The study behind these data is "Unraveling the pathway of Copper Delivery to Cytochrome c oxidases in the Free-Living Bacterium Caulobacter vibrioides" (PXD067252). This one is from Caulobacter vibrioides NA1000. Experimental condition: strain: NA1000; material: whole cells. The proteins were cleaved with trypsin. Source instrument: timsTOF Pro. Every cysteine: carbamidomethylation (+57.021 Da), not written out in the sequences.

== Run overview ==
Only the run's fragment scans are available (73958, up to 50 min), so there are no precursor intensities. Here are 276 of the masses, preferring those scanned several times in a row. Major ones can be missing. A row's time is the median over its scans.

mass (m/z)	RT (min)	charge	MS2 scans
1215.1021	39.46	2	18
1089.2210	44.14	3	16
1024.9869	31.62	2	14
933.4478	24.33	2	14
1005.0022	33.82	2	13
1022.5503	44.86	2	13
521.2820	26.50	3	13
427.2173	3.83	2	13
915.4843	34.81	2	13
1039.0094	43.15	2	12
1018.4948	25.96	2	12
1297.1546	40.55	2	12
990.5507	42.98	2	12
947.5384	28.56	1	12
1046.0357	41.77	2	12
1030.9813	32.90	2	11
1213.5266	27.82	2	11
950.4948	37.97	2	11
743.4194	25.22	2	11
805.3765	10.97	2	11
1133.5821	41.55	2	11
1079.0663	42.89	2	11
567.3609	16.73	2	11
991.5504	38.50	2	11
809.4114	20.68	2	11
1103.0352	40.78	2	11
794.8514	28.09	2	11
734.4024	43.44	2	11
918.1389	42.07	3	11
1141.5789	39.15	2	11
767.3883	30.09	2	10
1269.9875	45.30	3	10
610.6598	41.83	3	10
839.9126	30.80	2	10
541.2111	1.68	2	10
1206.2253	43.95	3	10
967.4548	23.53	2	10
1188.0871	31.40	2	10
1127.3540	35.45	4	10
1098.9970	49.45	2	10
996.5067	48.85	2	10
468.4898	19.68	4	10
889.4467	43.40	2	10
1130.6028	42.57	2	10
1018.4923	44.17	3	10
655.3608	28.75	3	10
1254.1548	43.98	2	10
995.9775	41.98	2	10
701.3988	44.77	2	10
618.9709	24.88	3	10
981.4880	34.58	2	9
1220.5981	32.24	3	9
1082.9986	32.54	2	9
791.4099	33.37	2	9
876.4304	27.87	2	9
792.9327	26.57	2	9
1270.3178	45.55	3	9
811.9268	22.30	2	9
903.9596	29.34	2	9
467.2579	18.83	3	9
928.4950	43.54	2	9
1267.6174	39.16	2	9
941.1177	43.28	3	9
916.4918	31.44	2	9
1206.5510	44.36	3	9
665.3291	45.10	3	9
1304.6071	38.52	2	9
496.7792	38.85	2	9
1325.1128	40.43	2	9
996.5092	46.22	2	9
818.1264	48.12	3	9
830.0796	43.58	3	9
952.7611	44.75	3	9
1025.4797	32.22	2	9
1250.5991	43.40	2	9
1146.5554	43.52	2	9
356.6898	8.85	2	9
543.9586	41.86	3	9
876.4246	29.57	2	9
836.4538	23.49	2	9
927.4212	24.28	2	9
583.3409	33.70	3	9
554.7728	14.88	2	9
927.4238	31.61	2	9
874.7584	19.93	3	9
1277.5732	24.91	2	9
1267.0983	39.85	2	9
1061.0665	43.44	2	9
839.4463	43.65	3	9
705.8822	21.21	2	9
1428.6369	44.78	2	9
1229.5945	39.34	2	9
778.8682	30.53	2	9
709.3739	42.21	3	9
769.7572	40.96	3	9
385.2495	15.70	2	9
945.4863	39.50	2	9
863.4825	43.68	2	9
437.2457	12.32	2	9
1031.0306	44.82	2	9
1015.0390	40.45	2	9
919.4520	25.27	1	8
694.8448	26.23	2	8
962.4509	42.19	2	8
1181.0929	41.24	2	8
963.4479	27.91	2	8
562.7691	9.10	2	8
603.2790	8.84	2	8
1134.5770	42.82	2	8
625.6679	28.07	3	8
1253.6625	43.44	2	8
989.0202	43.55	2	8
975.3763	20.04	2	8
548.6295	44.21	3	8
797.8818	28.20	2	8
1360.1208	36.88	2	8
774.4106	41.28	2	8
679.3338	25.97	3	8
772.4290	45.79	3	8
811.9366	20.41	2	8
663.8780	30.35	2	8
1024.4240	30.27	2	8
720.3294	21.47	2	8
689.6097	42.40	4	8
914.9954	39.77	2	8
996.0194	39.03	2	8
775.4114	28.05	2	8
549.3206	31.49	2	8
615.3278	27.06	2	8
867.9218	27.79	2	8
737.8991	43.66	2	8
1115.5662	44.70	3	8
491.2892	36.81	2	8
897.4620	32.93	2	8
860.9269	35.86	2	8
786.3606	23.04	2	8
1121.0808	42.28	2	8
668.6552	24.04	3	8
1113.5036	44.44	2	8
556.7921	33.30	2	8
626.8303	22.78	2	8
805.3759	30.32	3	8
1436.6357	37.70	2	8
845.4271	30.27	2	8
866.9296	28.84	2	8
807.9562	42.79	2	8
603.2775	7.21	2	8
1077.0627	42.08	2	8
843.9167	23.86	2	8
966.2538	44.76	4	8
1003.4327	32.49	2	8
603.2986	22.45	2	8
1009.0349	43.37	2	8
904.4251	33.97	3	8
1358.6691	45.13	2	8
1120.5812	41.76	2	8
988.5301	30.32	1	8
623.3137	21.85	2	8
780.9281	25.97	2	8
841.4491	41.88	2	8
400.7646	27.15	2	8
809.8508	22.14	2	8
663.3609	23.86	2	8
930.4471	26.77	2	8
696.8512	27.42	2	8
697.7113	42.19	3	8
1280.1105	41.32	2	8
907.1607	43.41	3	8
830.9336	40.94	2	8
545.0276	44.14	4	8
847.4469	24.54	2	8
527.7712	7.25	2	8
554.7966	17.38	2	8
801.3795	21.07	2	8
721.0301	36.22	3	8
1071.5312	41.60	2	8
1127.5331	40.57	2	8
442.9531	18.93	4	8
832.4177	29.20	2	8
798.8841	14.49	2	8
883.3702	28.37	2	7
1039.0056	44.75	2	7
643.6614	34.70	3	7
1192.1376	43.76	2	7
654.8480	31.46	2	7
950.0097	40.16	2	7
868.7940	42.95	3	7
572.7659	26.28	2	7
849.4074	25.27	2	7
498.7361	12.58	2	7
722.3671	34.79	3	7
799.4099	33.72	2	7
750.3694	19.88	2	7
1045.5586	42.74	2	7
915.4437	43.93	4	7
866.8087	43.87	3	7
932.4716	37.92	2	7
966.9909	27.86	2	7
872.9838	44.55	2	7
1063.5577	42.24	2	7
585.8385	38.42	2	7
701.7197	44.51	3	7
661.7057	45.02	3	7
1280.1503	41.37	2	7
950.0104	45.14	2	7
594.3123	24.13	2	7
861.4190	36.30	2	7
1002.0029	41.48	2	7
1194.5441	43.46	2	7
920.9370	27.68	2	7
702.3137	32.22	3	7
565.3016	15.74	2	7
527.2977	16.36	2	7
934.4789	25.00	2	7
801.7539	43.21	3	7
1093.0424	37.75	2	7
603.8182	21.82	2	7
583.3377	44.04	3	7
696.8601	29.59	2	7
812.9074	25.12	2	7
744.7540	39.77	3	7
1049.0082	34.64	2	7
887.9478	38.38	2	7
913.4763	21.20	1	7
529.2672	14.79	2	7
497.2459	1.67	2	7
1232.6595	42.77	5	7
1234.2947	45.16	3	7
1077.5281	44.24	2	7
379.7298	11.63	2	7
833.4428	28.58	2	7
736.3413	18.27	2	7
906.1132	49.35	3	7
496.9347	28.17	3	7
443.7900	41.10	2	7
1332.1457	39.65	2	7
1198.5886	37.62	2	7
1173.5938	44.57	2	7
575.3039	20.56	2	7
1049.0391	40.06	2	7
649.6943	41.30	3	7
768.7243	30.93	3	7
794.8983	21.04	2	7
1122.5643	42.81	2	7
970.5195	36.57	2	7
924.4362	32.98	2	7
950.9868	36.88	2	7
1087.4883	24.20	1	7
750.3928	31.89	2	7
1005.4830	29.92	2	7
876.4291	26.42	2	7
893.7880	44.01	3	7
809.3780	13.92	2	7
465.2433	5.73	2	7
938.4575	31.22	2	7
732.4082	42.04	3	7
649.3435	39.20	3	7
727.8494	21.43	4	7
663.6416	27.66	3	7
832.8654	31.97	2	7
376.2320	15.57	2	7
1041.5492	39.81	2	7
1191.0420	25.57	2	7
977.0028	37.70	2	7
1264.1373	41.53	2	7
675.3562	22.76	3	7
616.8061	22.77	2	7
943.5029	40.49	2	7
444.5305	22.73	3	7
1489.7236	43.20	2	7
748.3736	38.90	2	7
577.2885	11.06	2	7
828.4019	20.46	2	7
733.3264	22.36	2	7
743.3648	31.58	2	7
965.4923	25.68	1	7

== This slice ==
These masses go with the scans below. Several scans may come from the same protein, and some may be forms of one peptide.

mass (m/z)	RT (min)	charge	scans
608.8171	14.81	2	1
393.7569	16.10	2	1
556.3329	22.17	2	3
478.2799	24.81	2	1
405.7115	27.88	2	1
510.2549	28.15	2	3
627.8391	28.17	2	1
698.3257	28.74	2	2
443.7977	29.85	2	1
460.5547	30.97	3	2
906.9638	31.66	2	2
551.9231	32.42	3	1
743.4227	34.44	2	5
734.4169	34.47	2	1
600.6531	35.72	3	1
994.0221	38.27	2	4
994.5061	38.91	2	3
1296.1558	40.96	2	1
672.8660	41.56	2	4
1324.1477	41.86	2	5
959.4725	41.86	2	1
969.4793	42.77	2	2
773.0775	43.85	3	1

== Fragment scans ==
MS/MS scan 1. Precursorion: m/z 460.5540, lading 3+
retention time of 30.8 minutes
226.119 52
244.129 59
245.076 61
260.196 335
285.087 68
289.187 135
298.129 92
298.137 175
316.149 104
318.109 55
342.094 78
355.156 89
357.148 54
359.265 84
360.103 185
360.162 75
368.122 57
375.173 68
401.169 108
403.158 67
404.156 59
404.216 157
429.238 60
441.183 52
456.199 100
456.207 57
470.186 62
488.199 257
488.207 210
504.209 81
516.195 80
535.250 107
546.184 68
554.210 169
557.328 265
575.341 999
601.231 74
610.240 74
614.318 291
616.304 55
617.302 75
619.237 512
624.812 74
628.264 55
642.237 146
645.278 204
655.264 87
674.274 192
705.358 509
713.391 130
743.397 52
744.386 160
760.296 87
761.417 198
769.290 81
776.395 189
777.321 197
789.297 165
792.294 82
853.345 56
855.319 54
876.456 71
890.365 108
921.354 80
Candidate peptides:
- MKDEDWDTVIK [0.99]
Fragment assignments:
  575.341 y5
  619.237 b5
  260.196 y2
  557.328 y5-18
  488.199 int. KDED
  761.417 y6
  360.103 int. DED
  298.137 int. DTV-18
  744.386 y6-17
  316.149 int. DTV
  359.265 y3
  504.209 b4
  342.094 int. DED-18
  601.231 b5-18
  624.812 y10^2
  876.456 y7
  375.173 b3
  546.184 int. DEDW
  403.158 b6^2
  616.304 y10-17^2
  743.397 y6-18

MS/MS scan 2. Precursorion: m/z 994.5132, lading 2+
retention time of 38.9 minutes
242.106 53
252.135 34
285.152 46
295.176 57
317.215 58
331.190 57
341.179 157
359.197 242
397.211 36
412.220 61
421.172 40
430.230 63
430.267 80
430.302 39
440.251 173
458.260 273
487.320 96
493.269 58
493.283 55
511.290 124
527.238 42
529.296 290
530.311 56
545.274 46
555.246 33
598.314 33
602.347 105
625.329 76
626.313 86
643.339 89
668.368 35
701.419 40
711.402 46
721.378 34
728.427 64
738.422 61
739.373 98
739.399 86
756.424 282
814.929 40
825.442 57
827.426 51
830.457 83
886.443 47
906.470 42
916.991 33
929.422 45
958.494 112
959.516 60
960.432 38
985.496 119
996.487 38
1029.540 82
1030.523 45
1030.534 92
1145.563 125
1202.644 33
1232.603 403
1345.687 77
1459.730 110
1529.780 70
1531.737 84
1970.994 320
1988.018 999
Candidate peptides:
- ASTVVANLSDAEQ(+0.98)VDGLVAK [0.99]
Fragment assignments:
  1988.018 parent
  1232.603 y12
  529.296 b6
  756.424 b8
  458.260 b5
  359.197 b4
  440.251 b5-18
  341.179 b4-18
  1145.563 y11
  511.290 b6-18
  985.496 parent-18^2
  958.494 b10
  1459.730 y14
  602.347 y6
  487.320 y5
  1030.534 y10
  643.339 b7
  626.313 b7-17
  739.399 b8-17
  830.457 y8
  1029.540 b11
  430.267 a5
  1345.687 y13
  625.329 b7-18
  728.427 a8
  738.422 b8-18
  959.516 y9
  317.215 y3
  825.442 b9-18
  906.470 y18-18^2
  701.419 y7
  430.302 y4

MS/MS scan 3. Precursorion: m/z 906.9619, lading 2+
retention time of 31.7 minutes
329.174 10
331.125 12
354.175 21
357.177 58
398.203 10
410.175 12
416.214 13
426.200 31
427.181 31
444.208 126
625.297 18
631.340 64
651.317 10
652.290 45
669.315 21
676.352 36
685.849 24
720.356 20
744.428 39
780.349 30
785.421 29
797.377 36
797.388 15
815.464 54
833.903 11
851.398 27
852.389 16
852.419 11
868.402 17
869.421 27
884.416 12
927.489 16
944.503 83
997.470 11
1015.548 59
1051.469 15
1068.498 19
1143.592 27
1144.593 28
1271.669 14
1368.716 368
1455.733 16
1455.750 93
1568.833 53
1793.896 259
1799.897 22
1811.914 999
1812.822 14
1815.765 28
Candidate peptides: none found
Part of the spectrum fits: QDISPQQAEALNEQLK, charge 2, m/z 906.46; its peaks: b3 357.177, b4 444.208, y5 631.340, y6 744.428, b7 797.377, y7 815.464, y8 944.503, y9 1015.548, b10 1068.498, y12 1368.716, y13 1455.750, y14 1568.833

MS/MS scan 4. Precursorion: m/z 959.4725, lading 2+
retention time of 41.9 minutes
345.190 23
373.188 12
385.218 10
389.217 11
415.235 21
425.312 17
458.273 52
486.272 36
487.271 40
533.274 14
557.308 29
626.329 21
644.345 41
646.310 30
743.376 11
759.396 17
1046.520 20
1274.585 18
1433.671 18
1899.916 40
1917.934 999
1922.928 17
Candidate peptides:
- APGFIASPMTDALNEQQK [0.90]
Fragment assignments:
  1917.934 parent
  458.273 a5
  644.345 b7
  486.272 b5
  646.310 y5
  557.308 b6
  345.190 a4
  626.329 b7-18
  1046.520 y9
  1274.585 y11
  759.396 y6
  373.188 b4
  385.218 y3-18

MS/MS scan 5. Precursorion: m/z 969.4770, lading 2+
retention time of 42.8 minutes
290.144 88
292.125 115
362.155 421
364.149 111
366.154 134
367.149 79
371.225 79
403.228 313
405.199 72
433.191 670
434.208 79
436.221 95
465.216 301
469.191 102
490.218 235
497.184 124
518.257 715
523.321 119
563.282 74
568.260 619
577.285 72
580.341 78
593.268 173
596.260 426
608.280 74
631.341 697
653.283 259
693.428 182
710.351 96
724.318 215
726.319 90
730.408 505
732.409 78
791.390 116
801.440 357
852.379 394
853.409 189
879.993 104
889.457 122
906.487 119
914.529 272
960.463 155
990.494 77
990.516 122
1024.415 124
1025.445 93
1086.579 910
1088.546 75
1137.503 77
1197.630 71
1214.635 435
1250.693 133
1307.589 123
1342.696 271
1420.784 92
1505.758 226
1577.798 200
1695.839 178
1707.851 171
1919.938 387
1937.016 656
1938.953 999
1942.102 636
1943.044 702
Candidate peptides:
- MVMAYGAQGDLAVLDLDR [0.99]
Fragment assignments:
  1086.579 y10
  518.257 y4
  631.341 y5
  433.191 b4
  568.260 a5
  730.408 y6
  1214.635 y11
  596.260 b5
  362.155 b3
  852.379 b8
  801.440 y7
  403.228 y3
  465.216 int. VMAY
  914.529 y8
  1342.696 y13
  653.283 b6
  1505.758 y14
  724.318 b7
  1707.851 y16
  960.463 parent-18^2
  1024.415 b10
  1307.589 b13
  290.144 y2
  1137.503 b11
  405.199 a4
  1197.630 y11-17

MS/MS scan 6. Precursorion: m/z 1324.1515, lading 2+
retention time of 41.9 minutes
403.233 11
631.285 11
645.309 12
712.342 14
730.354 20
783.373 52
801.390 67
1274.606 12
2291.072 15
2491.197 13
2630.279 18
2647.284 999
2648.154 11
Candidate peptides:
- GVTVNCVAPGFIASPMTDALNEQQK [0.90]
Fragment assignments:
  2647.284 parent
  801.390 b8
  783.373 b8-18
  730.354 b7
  2291.072 y21
  712.342 b7-18
  2491.197 y23
  1274.606 y11
  631.285 b6
  403.233 y3

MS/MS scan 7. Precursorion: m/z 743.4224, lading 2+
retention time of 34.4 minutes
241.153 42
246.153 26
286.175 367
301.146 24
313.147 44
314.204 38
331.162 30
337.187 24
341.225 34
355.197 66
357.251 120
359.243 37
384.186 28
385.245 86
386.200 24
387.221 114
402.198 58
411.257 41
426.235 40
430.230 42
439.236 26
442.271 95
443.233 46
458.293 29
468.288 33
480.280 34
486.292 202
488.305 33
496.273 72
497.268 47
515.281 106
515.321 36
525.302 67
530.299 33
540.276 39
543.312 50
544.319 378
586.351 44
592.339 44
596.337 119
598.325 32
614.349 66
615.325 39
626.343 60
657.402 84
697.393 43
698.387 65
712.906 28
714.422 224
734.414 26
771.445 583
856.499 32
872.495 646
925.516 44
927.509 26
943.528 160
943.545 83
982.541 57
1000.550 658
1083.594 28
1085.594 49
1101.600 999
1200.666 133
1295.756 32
Candidate peptides:
- TALVTGATGGIGGAIAR [0.99]
Fragment assignments:
  1101.600 y13
  1000.550 y12
  872.495 y10
  771.445 y9
  544.319 y6
  286.175 b3
  714.422 y8
  486.292 b5
  943.528 y11
  1200.666 y14
  357.251 a4
  596.337 b7-18
  385.245 b4
  657.402 y7
  525.302 b6-18
  614.349 b7
  982.541 y12-18
  543.312 b6
  586.351 a7
  925.516 y11-18
  697.393 b8-18
  314.204 int. LVT
  359.243 y3
  515.321 a6
  1295.756 y15-18
  331.162 int. TGAT
  458.293 a5
  1083.594 y13-18
  734.414 parent-18^2
  246.153 y2

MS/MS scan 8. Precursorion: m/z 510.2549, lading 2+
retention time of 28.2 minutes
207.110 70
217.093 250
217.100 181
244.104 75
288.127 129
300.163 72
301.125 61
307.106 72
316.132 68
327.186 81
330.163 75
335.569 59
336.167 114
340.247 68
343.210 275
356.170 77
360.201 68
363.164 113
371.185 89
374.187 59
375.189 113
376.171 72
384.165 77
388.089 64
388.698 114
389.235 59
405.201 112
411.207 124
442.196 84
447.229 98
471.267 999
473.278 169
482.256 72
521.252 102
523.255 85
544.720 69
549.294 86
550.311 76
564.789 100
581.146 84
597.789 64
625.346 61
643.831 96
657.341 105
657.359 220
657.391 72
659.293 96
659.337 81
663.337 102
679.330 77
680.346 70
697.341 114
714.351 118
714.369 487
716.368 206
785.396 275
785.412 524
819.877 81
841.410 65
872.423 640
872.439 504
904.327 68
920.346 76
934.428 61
Candidate peptides:
- FSAGWGAPAR [0.99]
Fragment assignments:
  471.267 y5
  785.412 y8
  872.439 y9
  714.369 y7
  343.210 y3
  217.100 b2-18
  697.341 y7-17
  363.164 b4
  657.341 y6
  659.293 b7-18
  207.110 a2

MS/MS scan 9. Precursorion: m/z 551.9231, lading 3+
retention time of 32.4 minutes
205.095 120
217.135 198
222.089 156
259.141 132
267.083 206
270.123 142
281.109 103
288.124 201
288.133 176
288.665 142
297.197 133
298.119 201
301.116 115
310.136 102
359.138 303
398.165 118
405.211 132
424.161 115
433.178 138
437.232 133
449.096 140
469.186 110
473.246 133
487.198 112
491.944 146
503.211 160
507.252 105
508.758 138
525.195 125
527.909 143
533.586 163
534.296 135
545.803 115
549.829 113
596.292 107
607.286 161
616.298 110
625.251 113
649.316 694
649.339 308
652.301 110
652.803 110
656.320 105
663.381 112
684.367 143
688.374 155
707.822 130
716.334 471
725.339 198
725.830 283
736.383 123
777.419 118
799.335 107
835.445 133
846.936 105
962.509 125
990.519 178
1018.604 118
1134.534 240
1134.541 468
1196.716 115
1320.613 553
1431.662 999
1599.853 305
Candidate peptides:
- GFEWGDQGKPFEEK [0.90]
Fragment assignments:
  1431.662 y12-18
  649.316 y5
  1320.613 y11
  716.334 y12-18^2
  1134.541 y10
  725.339 y12^2
  503.211 int. PFEE
  473.246 y8-17^2
  962.509 y8
  205.095 b2
  777.419 y6
  301.116 int. GDQ
  652.301 y11-17^2
  652.803 y11-17^2 iso1

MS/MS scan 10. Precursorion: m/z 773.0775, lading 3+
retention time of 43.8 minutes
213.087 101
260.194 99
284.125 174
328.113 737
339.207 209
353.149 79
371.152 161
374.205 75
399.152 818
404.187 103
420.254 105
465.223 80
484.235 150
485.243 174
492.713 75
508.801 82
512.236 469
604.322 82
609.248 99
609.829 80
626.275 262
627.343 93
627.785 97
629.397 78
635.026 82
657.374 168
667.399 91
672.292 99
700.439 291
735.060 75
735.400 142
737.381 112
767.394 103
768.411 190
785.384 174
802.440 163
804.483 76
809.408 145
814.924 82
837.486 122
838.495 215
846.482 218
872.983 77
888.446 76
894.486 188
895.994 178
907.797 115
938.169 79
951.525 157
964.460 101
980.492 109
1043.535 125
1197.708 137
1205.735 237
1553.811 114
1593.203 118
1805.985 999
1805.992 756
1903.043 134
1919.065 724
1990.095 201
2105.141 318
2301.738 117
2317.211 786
Candidate peptides:
- DPDALNTQEQAALLHAANALIK [0.99]
Fragment assignments:
  1805.985 y17
  399.152 b4
  2317.211 parent
  328.113 b3
  1919.065 y18
  512.236 b5
  2105.141 y20
  700.439 y7
  626.275 b6
  1205.735 y12
  846.482 y16^2
  1990.095 y19
  894.486 y17-18^2
  284.125 int. PDA
  951.525 y18-17^2
  809.408 b15^2
  837.486 y8
  767.394 parent-17^3
  213.087 b2
  964.460 b19-17^2
  260.194 y2
  609.248 b6-17
  667.399 y13^2
  629.397 y6

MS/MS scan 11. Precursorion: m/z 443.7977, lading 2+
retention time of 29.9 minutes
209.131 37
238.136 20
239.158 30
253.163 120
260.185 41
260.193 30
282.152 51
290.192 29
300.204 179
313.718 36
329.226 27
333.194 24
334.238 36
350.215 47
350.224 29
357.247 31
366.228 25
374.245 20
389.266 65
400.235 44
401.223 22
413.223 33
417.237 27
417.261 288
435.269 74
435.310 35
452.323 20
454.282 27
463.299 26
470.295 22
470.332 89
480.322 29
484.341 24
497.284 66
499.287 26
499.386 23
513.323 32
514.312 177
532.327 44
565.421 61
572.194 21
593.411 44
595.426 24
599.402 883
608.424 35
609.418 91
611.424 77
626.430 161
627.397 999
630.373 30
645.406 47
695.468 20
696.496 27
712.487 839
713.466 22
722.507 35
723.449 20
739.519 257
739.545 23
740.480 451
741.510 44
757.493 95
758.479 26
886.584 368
Candidate peptides:
- FLRPLLK [0.99]
Fragment assignments:
  627.397 b5
  599.402 a5
  712.487 a6
  740.480 b6
  886.584 parent
  417.261 b3
  739.519 y6
  514.312 b4
  626.430 y5
  609.418 y5-17
  470.332 y4
  497.284 b4-17
  389.266 a3
  400.235 b3-17
  313.718 y5^2
  722.507 y6-17
  260.193 y2
  452.323 y4-18
  723.449 b6-17

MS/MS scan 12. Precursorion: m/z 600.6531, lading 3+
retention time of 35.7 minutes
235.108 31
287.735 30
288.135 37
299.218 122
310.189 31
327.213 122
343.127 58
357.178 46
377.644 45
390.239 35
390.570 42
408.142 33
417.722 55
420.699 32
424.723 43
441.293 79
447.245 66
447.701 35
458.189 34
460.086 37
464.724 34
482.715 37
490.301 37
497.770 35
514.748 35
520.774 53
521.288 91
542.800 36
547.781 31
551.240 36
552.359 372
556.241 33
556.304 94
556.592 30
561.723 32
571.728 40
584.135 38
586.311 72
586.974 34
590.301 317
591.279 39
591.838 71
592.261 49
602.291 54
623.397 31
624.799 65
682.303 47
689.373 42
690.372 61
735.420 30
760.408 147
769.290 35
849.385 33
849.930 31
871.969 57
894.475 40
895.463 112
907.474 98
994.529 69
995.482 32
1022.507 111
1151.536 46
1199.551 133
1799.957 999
Candidate peptides:
- RGIPKPEDFAVWQTR [0.99]
Fragment assignments:
  1799.957 parent
  552.359 b5
  590.301 y4
  760.408 y6
  299.218 a3
  327.213 b3
  1022.507 y8
  907.474 y7
  556.304 b10^2
  447.245 b8^2
  624.799 y10^2
  520.774 b9^2
  1151.536 y9
  689.373 y5
  547.781 b10-17^2
  310.189 b3-17

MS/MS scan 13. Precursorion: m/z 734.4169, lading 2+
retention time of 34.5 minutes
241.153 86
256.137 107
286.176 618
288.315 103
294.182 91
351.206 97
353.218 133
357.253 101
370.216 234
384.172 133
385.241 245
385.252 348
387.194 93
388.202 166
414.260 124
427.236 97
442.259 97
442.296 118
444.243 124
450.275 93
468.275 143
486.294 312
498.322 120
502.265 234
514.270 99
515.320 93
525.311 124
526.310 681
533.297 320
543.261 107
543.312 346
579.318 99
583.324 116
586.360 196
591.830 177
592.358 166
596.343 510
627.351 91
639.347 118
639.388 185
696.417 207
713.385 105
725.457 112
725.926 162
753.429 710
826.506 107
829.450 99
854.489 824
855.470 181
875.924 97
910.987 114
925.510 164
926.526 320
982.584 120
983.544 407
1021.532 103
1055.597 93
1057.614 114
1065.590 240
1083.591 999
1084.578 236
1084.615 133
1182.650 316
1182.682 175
Candidate peptides: unidentified

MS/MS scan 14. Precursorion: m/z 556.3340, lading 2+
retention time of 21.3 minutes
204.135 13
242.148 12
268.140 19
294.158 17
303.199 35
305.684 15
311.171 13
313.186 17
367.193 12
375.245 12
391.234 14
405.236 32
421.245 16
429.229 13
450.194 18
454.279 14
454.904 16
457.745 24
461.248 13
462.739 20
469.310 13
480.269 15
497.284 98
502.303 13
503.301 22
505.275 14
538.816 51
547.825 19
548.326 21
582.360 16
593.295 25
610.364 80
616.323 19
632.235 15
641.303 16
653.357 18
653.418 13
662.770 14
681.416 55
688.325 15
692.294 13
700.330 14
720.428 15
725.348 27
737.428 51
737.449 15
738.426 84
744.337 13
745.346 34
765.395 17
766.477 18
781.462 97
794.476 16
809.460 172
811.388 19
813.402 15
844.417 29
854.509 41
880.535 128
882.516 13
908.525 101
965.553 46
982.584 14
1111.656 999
Candidate peptides:
- RTPAALAGAVGK [0.99]
Fragment assignments:
  1111.656 parent
  809.460 b9
  880.535 a10
  908.525 b10
  497.284 b5
  738.426 b8
  610.364 b6
  681.416 b7
  965.553 b11
  854.509 y10
  303.199 y3
  405.236 b9^2
  548.326 parent-17^2 iso1
  547.825 parent-17^2
  313.186 int. ALAG
  720.428 b8-18
  305.684 b6^2
  204.135 y2
  502.303 y6
  242.148 int. LAG

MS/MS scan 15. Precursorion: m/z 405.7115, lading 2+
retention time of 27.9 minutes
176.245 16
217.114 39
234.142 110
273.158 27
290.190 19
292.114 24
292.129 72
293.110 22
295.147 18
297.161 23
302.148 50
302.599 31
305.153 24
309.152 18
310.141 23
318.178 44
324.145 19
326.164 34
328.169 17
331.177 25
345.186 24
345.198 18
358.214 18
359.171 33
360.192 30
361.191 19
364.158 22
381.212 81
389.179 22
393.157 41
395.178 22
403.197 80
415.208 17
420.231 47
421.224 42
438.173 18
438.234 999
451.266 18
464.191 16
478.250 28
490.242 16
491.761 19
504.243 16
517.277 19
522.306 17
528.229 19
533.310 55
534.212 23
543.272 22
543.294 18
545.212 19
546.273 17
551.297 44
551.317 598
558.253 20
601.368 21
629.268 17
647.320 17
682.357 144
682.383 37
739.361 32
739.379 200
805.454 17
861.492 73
Candidate peptides:
- AGMIGFSK [0.99]
Fragment assignments:
  438.234 y4
  551.317 y5
  739.379 y7
  682.357 y6
  234.142 y2
  381.212 y3
  292.129 int. GFS
  533.310 y5-18
  318.178 int. IGF
  359.171 int. GMIG
  361.191 y7-18^2

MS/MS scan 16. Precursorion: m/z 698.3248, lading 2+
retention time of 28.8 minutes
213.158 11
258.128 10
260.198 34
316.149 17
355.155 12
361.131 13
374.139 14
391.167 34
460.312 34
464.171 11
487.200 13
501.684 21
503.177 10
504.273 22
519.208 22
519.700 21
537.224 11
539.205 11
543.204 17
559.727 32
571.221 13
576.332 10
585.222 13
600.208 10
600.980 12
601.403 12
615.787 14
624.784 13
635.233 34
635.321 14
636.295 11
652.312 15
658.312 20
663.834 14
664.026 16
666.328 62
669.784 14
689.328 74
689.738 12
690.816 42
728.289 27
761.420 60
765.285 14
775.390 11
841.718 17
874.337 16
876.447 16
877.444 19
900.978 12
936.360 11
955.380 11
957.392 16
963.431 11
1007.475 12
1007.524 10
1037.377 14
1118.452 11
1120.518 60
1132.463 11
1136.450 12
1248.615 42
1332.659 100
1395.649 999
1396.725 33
Against scan 1, the neutral mass is about 15.99 Da heavier. Recurring here: scan 1's y2, y6 and y7. Shifted by that mass: that scan's b3 to 391.167, b5 to 635.233.
Candidate peptides:
- M(+15.99)KDEDWDTVIK [0.99]
Fragment assignments:
  1395.649 parent
  689.328 parent-18^2
  666.328 parent-64^2
  1120.518 y9
  761.420 y6
  1248.615 y10
  260.198 y2
  391.167 b3
  460.312 y4
  635.233 b5
  559.727 b9-18^2
  316.149 int. DTV
  876.447 y7
  374.139 b3-17
  1037.377 b8
  1136.450 b9
  1118.452 b9-18
  258.128 b2-18
  503.177 b4-17

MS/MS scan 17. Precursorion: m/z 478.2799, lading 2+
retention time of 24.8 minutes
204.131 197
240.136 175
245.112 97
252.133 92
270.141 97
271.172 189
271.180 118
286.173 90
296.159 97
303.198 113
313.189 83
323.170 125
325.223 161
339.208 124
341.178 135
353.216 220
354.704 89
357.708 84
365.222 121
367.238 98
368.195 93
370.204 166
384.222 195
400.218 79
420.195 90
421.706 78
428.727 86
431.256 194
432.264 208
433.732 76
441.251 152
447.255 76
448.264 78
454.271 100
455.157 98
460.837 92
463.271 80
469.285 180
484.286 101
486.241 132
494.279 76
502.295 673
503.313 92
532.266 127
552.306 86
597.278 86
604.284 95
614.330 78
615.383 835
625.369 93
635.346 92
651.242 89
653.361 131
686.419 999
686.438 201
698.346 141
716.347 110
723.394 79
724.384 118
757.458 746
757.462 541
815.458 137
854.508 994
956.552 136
Relative to scan 14, this peptide measures about 156.11 Da lighter. Shared peaks include scan 14's y2, y3, y6 and y10. Shifted by that mass: that scan's b5 to 341.178 (b4 here), b9 to 653.361 (b8 here).
Candidate peptides:
- TPAALAGAVGK [0.99]
Fragment assignments:
  686.419 y8
  854.508 y10
  615.383 y7
  757.458 y9
  502.295 y6
  353.216 int. PAAL
  204.131 y2
  431.256 y5
  469.285 parent-18^2
  341.178 b4
  653.361 b8
  323.170 b4-18
  303.198 y3
  454.271 b5
  270.141 b3
  625.369 a8
  252.133 b3-18
  635.346 b8-18
  286.173 y3-17

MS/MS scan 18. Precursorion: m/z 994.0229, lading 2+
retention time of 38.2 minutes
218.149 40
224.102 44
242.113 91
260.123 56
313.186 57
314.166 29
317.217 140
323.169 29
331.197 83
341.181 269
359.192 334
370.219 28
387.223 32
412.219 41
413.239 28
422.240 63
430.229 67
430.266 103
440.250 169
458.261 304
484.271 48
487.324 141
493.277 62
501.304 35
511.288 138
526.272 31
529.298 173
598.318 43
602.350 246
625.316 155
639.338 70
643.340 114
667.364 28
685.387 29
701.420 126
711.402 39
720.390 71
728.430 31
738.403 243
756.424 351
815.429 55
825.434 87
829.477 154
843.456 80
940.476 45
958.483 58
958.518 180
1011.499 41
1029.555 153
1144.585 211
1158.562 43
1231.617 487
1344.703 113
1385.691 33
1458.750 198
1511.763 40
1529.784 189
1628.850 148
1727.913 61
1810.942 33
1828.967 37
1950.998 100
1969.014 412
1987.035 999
Compared with scan 2, this peptide measures about 0.98 Da lighter. Shared peaks include that scan's b6, b7, b8, b10, y3, y5, y6 and y7. Shifted by that mass: that scan's y8 to 829.477, y9 to 958.518, y10 to 1029.555, y11 to 1144.585, y12 to 1231.617.
Candidate peptides:
- ASTVVANLSDAEQVDGLVAK [0.99]
Fragment assignments:
  1987.035 parent
  1231.617 y12
  756.424 b8
  359.192 b4
  458.261 b5
  341.181 b4-18
  602.350 y6
  1144.585 y11
  1458.750 y14
  1529.784 y15
  958.518 y9
  529.298 b6
  440.250 b5-18
  829.477 y8
  1029.555 y10
  1628.850 y16
  487.324 y5
  317.217 y3
  511.288 b6-18
  701.420 y7
  643.340 b7
  1344.703 y13
  430.266 a5
  242.113 b3-18
  331.197 a4
  843.456 b9
  1727.913 y17
  958.483 b10
  260.123 b3
  940.476 b10-18
  1158.562 b12
  218.149 y2
  1511.763 y15-18
  1828.967 y18
  501.304 a6
  1810.942 y18-18
  1385.691 b14
  387.223 int. STVV
  728.430 a8

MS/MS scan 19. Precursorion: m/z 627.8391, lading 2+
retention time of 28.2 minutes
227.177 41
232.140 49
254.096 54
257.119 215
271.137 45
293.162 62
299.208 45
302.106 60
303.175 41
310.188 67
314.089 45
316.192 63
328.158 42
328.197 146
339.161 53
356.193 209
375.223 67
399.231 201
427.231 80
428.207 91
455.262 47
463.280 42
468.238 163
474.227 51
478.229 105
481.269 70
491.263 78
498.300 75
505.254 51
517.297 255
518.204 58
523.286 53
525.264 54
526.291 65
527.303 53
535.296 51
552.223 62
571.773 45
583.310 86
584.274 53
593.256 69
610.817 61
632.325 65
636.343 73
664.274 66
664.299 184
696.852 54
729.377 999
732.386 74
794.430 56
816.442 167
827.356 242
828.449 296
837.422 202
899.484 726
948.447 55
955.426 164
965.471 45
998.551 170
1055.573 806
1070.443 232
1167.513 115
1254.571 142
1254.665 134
Candidate peptides:
- AQGVAVPDAAIDK [0.99]
Fragment assignments:
  729.377 y7
  1055.573 y11
  899.484 y9
  828.449 y8
  517.297 y5
  356.193 b4
  998.551 y10
  328.197 a4
  1254.665 parent
  583.310 y12-18^2
  427.231 b5
  491.263 y10-17^2
  375.223 y3
  632.325 y6

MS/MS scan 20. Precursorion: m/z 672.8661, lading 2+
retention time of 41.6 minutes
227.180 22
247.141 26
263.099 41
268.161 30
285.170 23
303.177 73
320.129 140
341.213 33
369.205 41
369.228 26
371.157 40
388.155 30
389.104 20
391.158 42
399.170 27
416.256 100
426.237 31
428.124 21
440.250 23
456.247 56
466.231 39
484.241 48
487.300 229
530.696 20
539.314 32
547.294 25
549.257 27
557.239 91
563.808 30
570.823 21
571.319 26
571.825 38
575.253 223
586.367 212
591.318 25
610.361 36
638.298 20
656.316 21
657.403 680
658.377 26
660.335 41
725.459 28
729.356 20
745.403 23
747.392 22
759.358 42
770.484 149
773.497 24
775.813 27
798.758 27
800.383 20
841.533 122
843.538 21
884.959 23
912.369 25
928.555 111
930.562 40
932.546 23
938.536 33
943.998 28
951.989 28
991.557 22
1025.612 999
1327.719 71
Candidate peptides:
- GFDPSAIAVALQR [0.99]
Fragment assignments:
  1025.612 y10
  657.403 y6
  487.300 y4
  575.253 b6
  586.367 y5
  770.484 y7
  320.129 b3
  841.533 y8
  928.555 y9
  416.256 y3
  557.239 b6-18
  303.177 y2
  759.358 b8
  371.157 int. DPSA
  539.314 int. PSAIAV
  399.170 b4-18
  440.250 int. PSAIA
  570.823 y11^2

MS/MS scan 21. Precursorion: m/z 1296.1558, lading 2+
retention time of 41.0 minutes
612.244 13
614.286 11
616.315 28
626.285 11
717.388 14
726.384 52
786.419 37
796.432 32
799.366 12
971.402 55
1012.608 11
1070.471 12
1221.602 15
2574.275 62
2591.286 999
Candidate peptides:
- VEQGEAGQGDPPVSLDLIAVNAAGQR [0.60]
- none of these [0.40]
Fragment assignments:
  971.402 b10
  786.419 y8
  616.315 y6
  799.366 b8
  614.286 b6
  1012.608 y10

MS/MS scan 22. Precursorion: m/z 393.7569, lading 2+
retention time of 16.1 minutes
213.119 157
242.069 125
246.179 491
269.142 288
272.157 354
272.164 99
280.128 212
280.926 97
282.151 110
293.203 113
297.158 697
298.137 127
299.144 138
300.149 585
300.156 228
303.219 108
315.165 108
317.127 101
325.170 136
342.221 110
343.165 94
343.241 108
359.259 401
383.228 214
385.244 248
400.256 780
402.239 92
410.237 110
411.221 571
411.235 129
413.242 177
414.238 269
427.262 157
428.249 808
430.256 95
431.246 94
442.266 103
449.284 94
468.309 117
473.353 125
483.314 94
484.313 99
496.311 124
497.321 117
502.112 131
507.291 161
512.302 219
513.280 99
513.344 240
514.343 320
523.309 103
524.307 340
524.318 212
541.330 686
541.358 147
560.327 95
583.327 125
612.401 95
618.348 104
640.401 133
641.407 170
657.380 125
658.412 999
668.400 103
Candidate peptides:
- KGEIIVK [0.90]
Fragment assignments:
  658.412 y6
  428.249 b4
  400.256 a4
  297.158 b3-18
  541.330 b5
  411.221 b4-17
  246.179 y2
  359.259 y3
  524.307 b5-17
  385.244 parent-17^2
  300.156 int. GEI
  640.401 b6
  298.137 b3-17
  410.237 b4-18
  315.165 b3
  612.401 a6

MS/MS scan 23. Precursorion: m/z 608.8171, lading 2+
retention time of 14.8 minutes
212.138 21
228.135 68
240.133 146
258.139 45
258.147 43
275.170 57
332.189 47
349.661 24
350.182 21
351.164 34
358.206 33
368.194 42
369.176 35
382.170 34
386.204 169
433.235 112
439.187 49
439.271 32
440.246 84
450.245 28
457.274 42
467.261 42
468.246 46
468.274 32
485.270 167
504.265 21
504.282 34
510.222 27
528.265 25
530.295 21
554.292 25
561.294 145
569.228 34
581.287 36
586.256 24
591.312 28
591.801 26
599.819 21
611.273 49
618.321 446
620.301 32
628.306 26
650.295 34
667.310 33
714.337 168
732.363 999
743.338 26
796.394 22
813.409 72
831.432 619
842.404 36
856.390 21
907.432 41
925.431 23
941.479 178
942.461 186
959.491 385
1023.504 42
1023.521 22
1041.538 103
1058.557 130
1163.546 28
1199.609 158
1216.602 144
Candidate peptides:
- GTVQVNGGATGQK [0.99]
Fragment assignments:
  732.363 y8
  831.432 y9
  618.321 y7
  959.491 y10
  942.461 b11
  941.479 y10-18
  386.204 b4
  485.270 b5
  240.133 b3-18
  561.294 y6
  1058.557 y11
  433.235 y4
  1041.538 y11-17
  813.409 y9-18
  228.135 int. VQ
  275.170 y2
  332.189 y3
  468.246 b5-17
  258.147 b3
  467.261 b5-18
  457.274 a5
  368.194 b4-18
  369.176 b4-17
  504.282 y5
  358.206 a4
  925.431 b11-17
  599.819 parent-18^2

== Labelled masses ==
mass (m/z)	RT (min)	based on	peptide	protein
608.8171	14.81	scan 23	GTVQVNGGATGQK	Alpha2 macroglobulin domain-containing extracellular protein (A0A0H3CDR9)
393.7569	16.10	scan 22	KGEIIVK	Alpha2 macroglobulin domain-containing extracellular protein (A0A0H3CDR9)
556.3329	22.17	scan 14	RTPAALAGAVGK	Alpha2 macroglobulin domain-containing extracellular protein (A0A0H3CDR9)
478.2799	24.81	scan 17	TPAALAGAVGK	Alpha2 macroglobulin domain-containing extracellular protein (A0A0H3CDR9)
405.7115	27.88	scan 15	AGMIGFSK	3-oxoacyl-[acyl-carrier-protein] reductase (A0A0H3C8Q3)
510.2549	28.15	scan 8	FSAGWGAPAR	Alpha2 macroglobulin domain-containing extracellular protein (A0A0H3CDR9)
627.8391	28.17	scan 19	AQGVAVPDAAIDK	Alpha2 macroglobulin domain-containing extracellular protein (A0A0H3CDR9)
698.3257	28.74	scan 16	M(+15.99)KDEDWDTVIK	3-oxoacyl-[acyl-carrier-protein] reductase (A0A0H3C8Q3)
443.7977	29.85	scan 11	FLRPLLK	Alpha2 macroglobulin domain-containing extracellular protein (A0A0H3CDR9)
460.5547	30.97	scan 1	MKDEDWDTVIK	3-oxoacyl-[acyl-carrier-protein] reductase (A0A0H3C8Q3)
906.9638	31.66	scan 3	no label	-
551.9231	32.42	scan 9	GFEWGDQGKPFEEK	Alpha2 macroglobulin domain-containing extracellular protein (A0A0H3CDR9)
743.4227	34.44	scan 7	TALVTGATGGIGGAIAR	3-oxoacyl-[acyl-carrier-protein] reductase (A0A0H3C8Q3)
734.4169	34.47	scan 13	no label	-
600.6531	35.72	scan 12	RGIPKPEDFAVWQTR	Alpha2 macroglobulin domain-containing extracellular protein (A0A0H3CDR9)
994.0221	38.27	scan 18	ASTVVANLSDAEQVDGLVAK	3-oxoacyl-[acyl-carrier-protein] reductase (A0A0H3C8Q3)
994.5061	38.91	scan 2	ASTVVANLSDAEQ(+0.98)VDGLVAK	3-oxoacyl-[acyl-carrier-protein] reductase (A0A0H3C8Q3)
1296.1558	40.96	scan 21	VEQGEAGQGDPPVSLDLIAVNAAGQR (uncertain)	Alpha2 macroglobulin domain-containing extracellular protein (A0A0H3CDR9), if the peptide is right
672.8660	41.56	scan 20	GFDPSAIAVALQR	Alpha2 macroglobulin domain-containing extracellular protein (A0A0H3CDR9)
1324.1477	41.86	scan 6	GVTVNCVAPGFIASPMTDALNEQQK	3-oxoacyl-[acyl-carrier-protein] reductase (A0A0H3C8Q3)
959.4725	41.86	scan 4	APGFIASPMTDALNEQQK	3-oxoacyl-[acyl-carrier-protein] reductase (A0A0H3C8Q3)
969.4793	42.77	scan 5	MVMAYGAQGDLAVLDLDR	Alpha2 macroglobulin domain-containing extracellular protein (A0A0H3CDR9)
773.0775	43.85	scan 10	DPDALNTQEQAALLHAANALIK	Alpha2 macroglobulin domain-containing extracellular protein (A0A0H3CDR9)

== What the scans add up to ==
- Scans 1, 2, 4, 6, 7, 15, 16 and 18: 6 peptides of 3-oxoacyl-[acyl-carrier-protein] reductase (CCNA_01747, A0A0H3C8Q3). These scans cover residues 8-24, 54-73, 100-110, 158-165 and 175-199 of its 246 residues.
- Scans 5, 8, 9, 10, 11, 12, 14, 17, 19, 20, 22 and 23: 12 peptides of Alpha2 macroglobulin domain-containing extracellular protein (CCNA_03686, A0A0H3CDR9). These scans cover residues 98-112, 276-288, 391-397, 406-423, 485-491, 609-622, 789-798, 1204-1216, 1246-1257, 1295-1307 and 1460-1481 of its 1686 residues. Scan 21 may belong here too.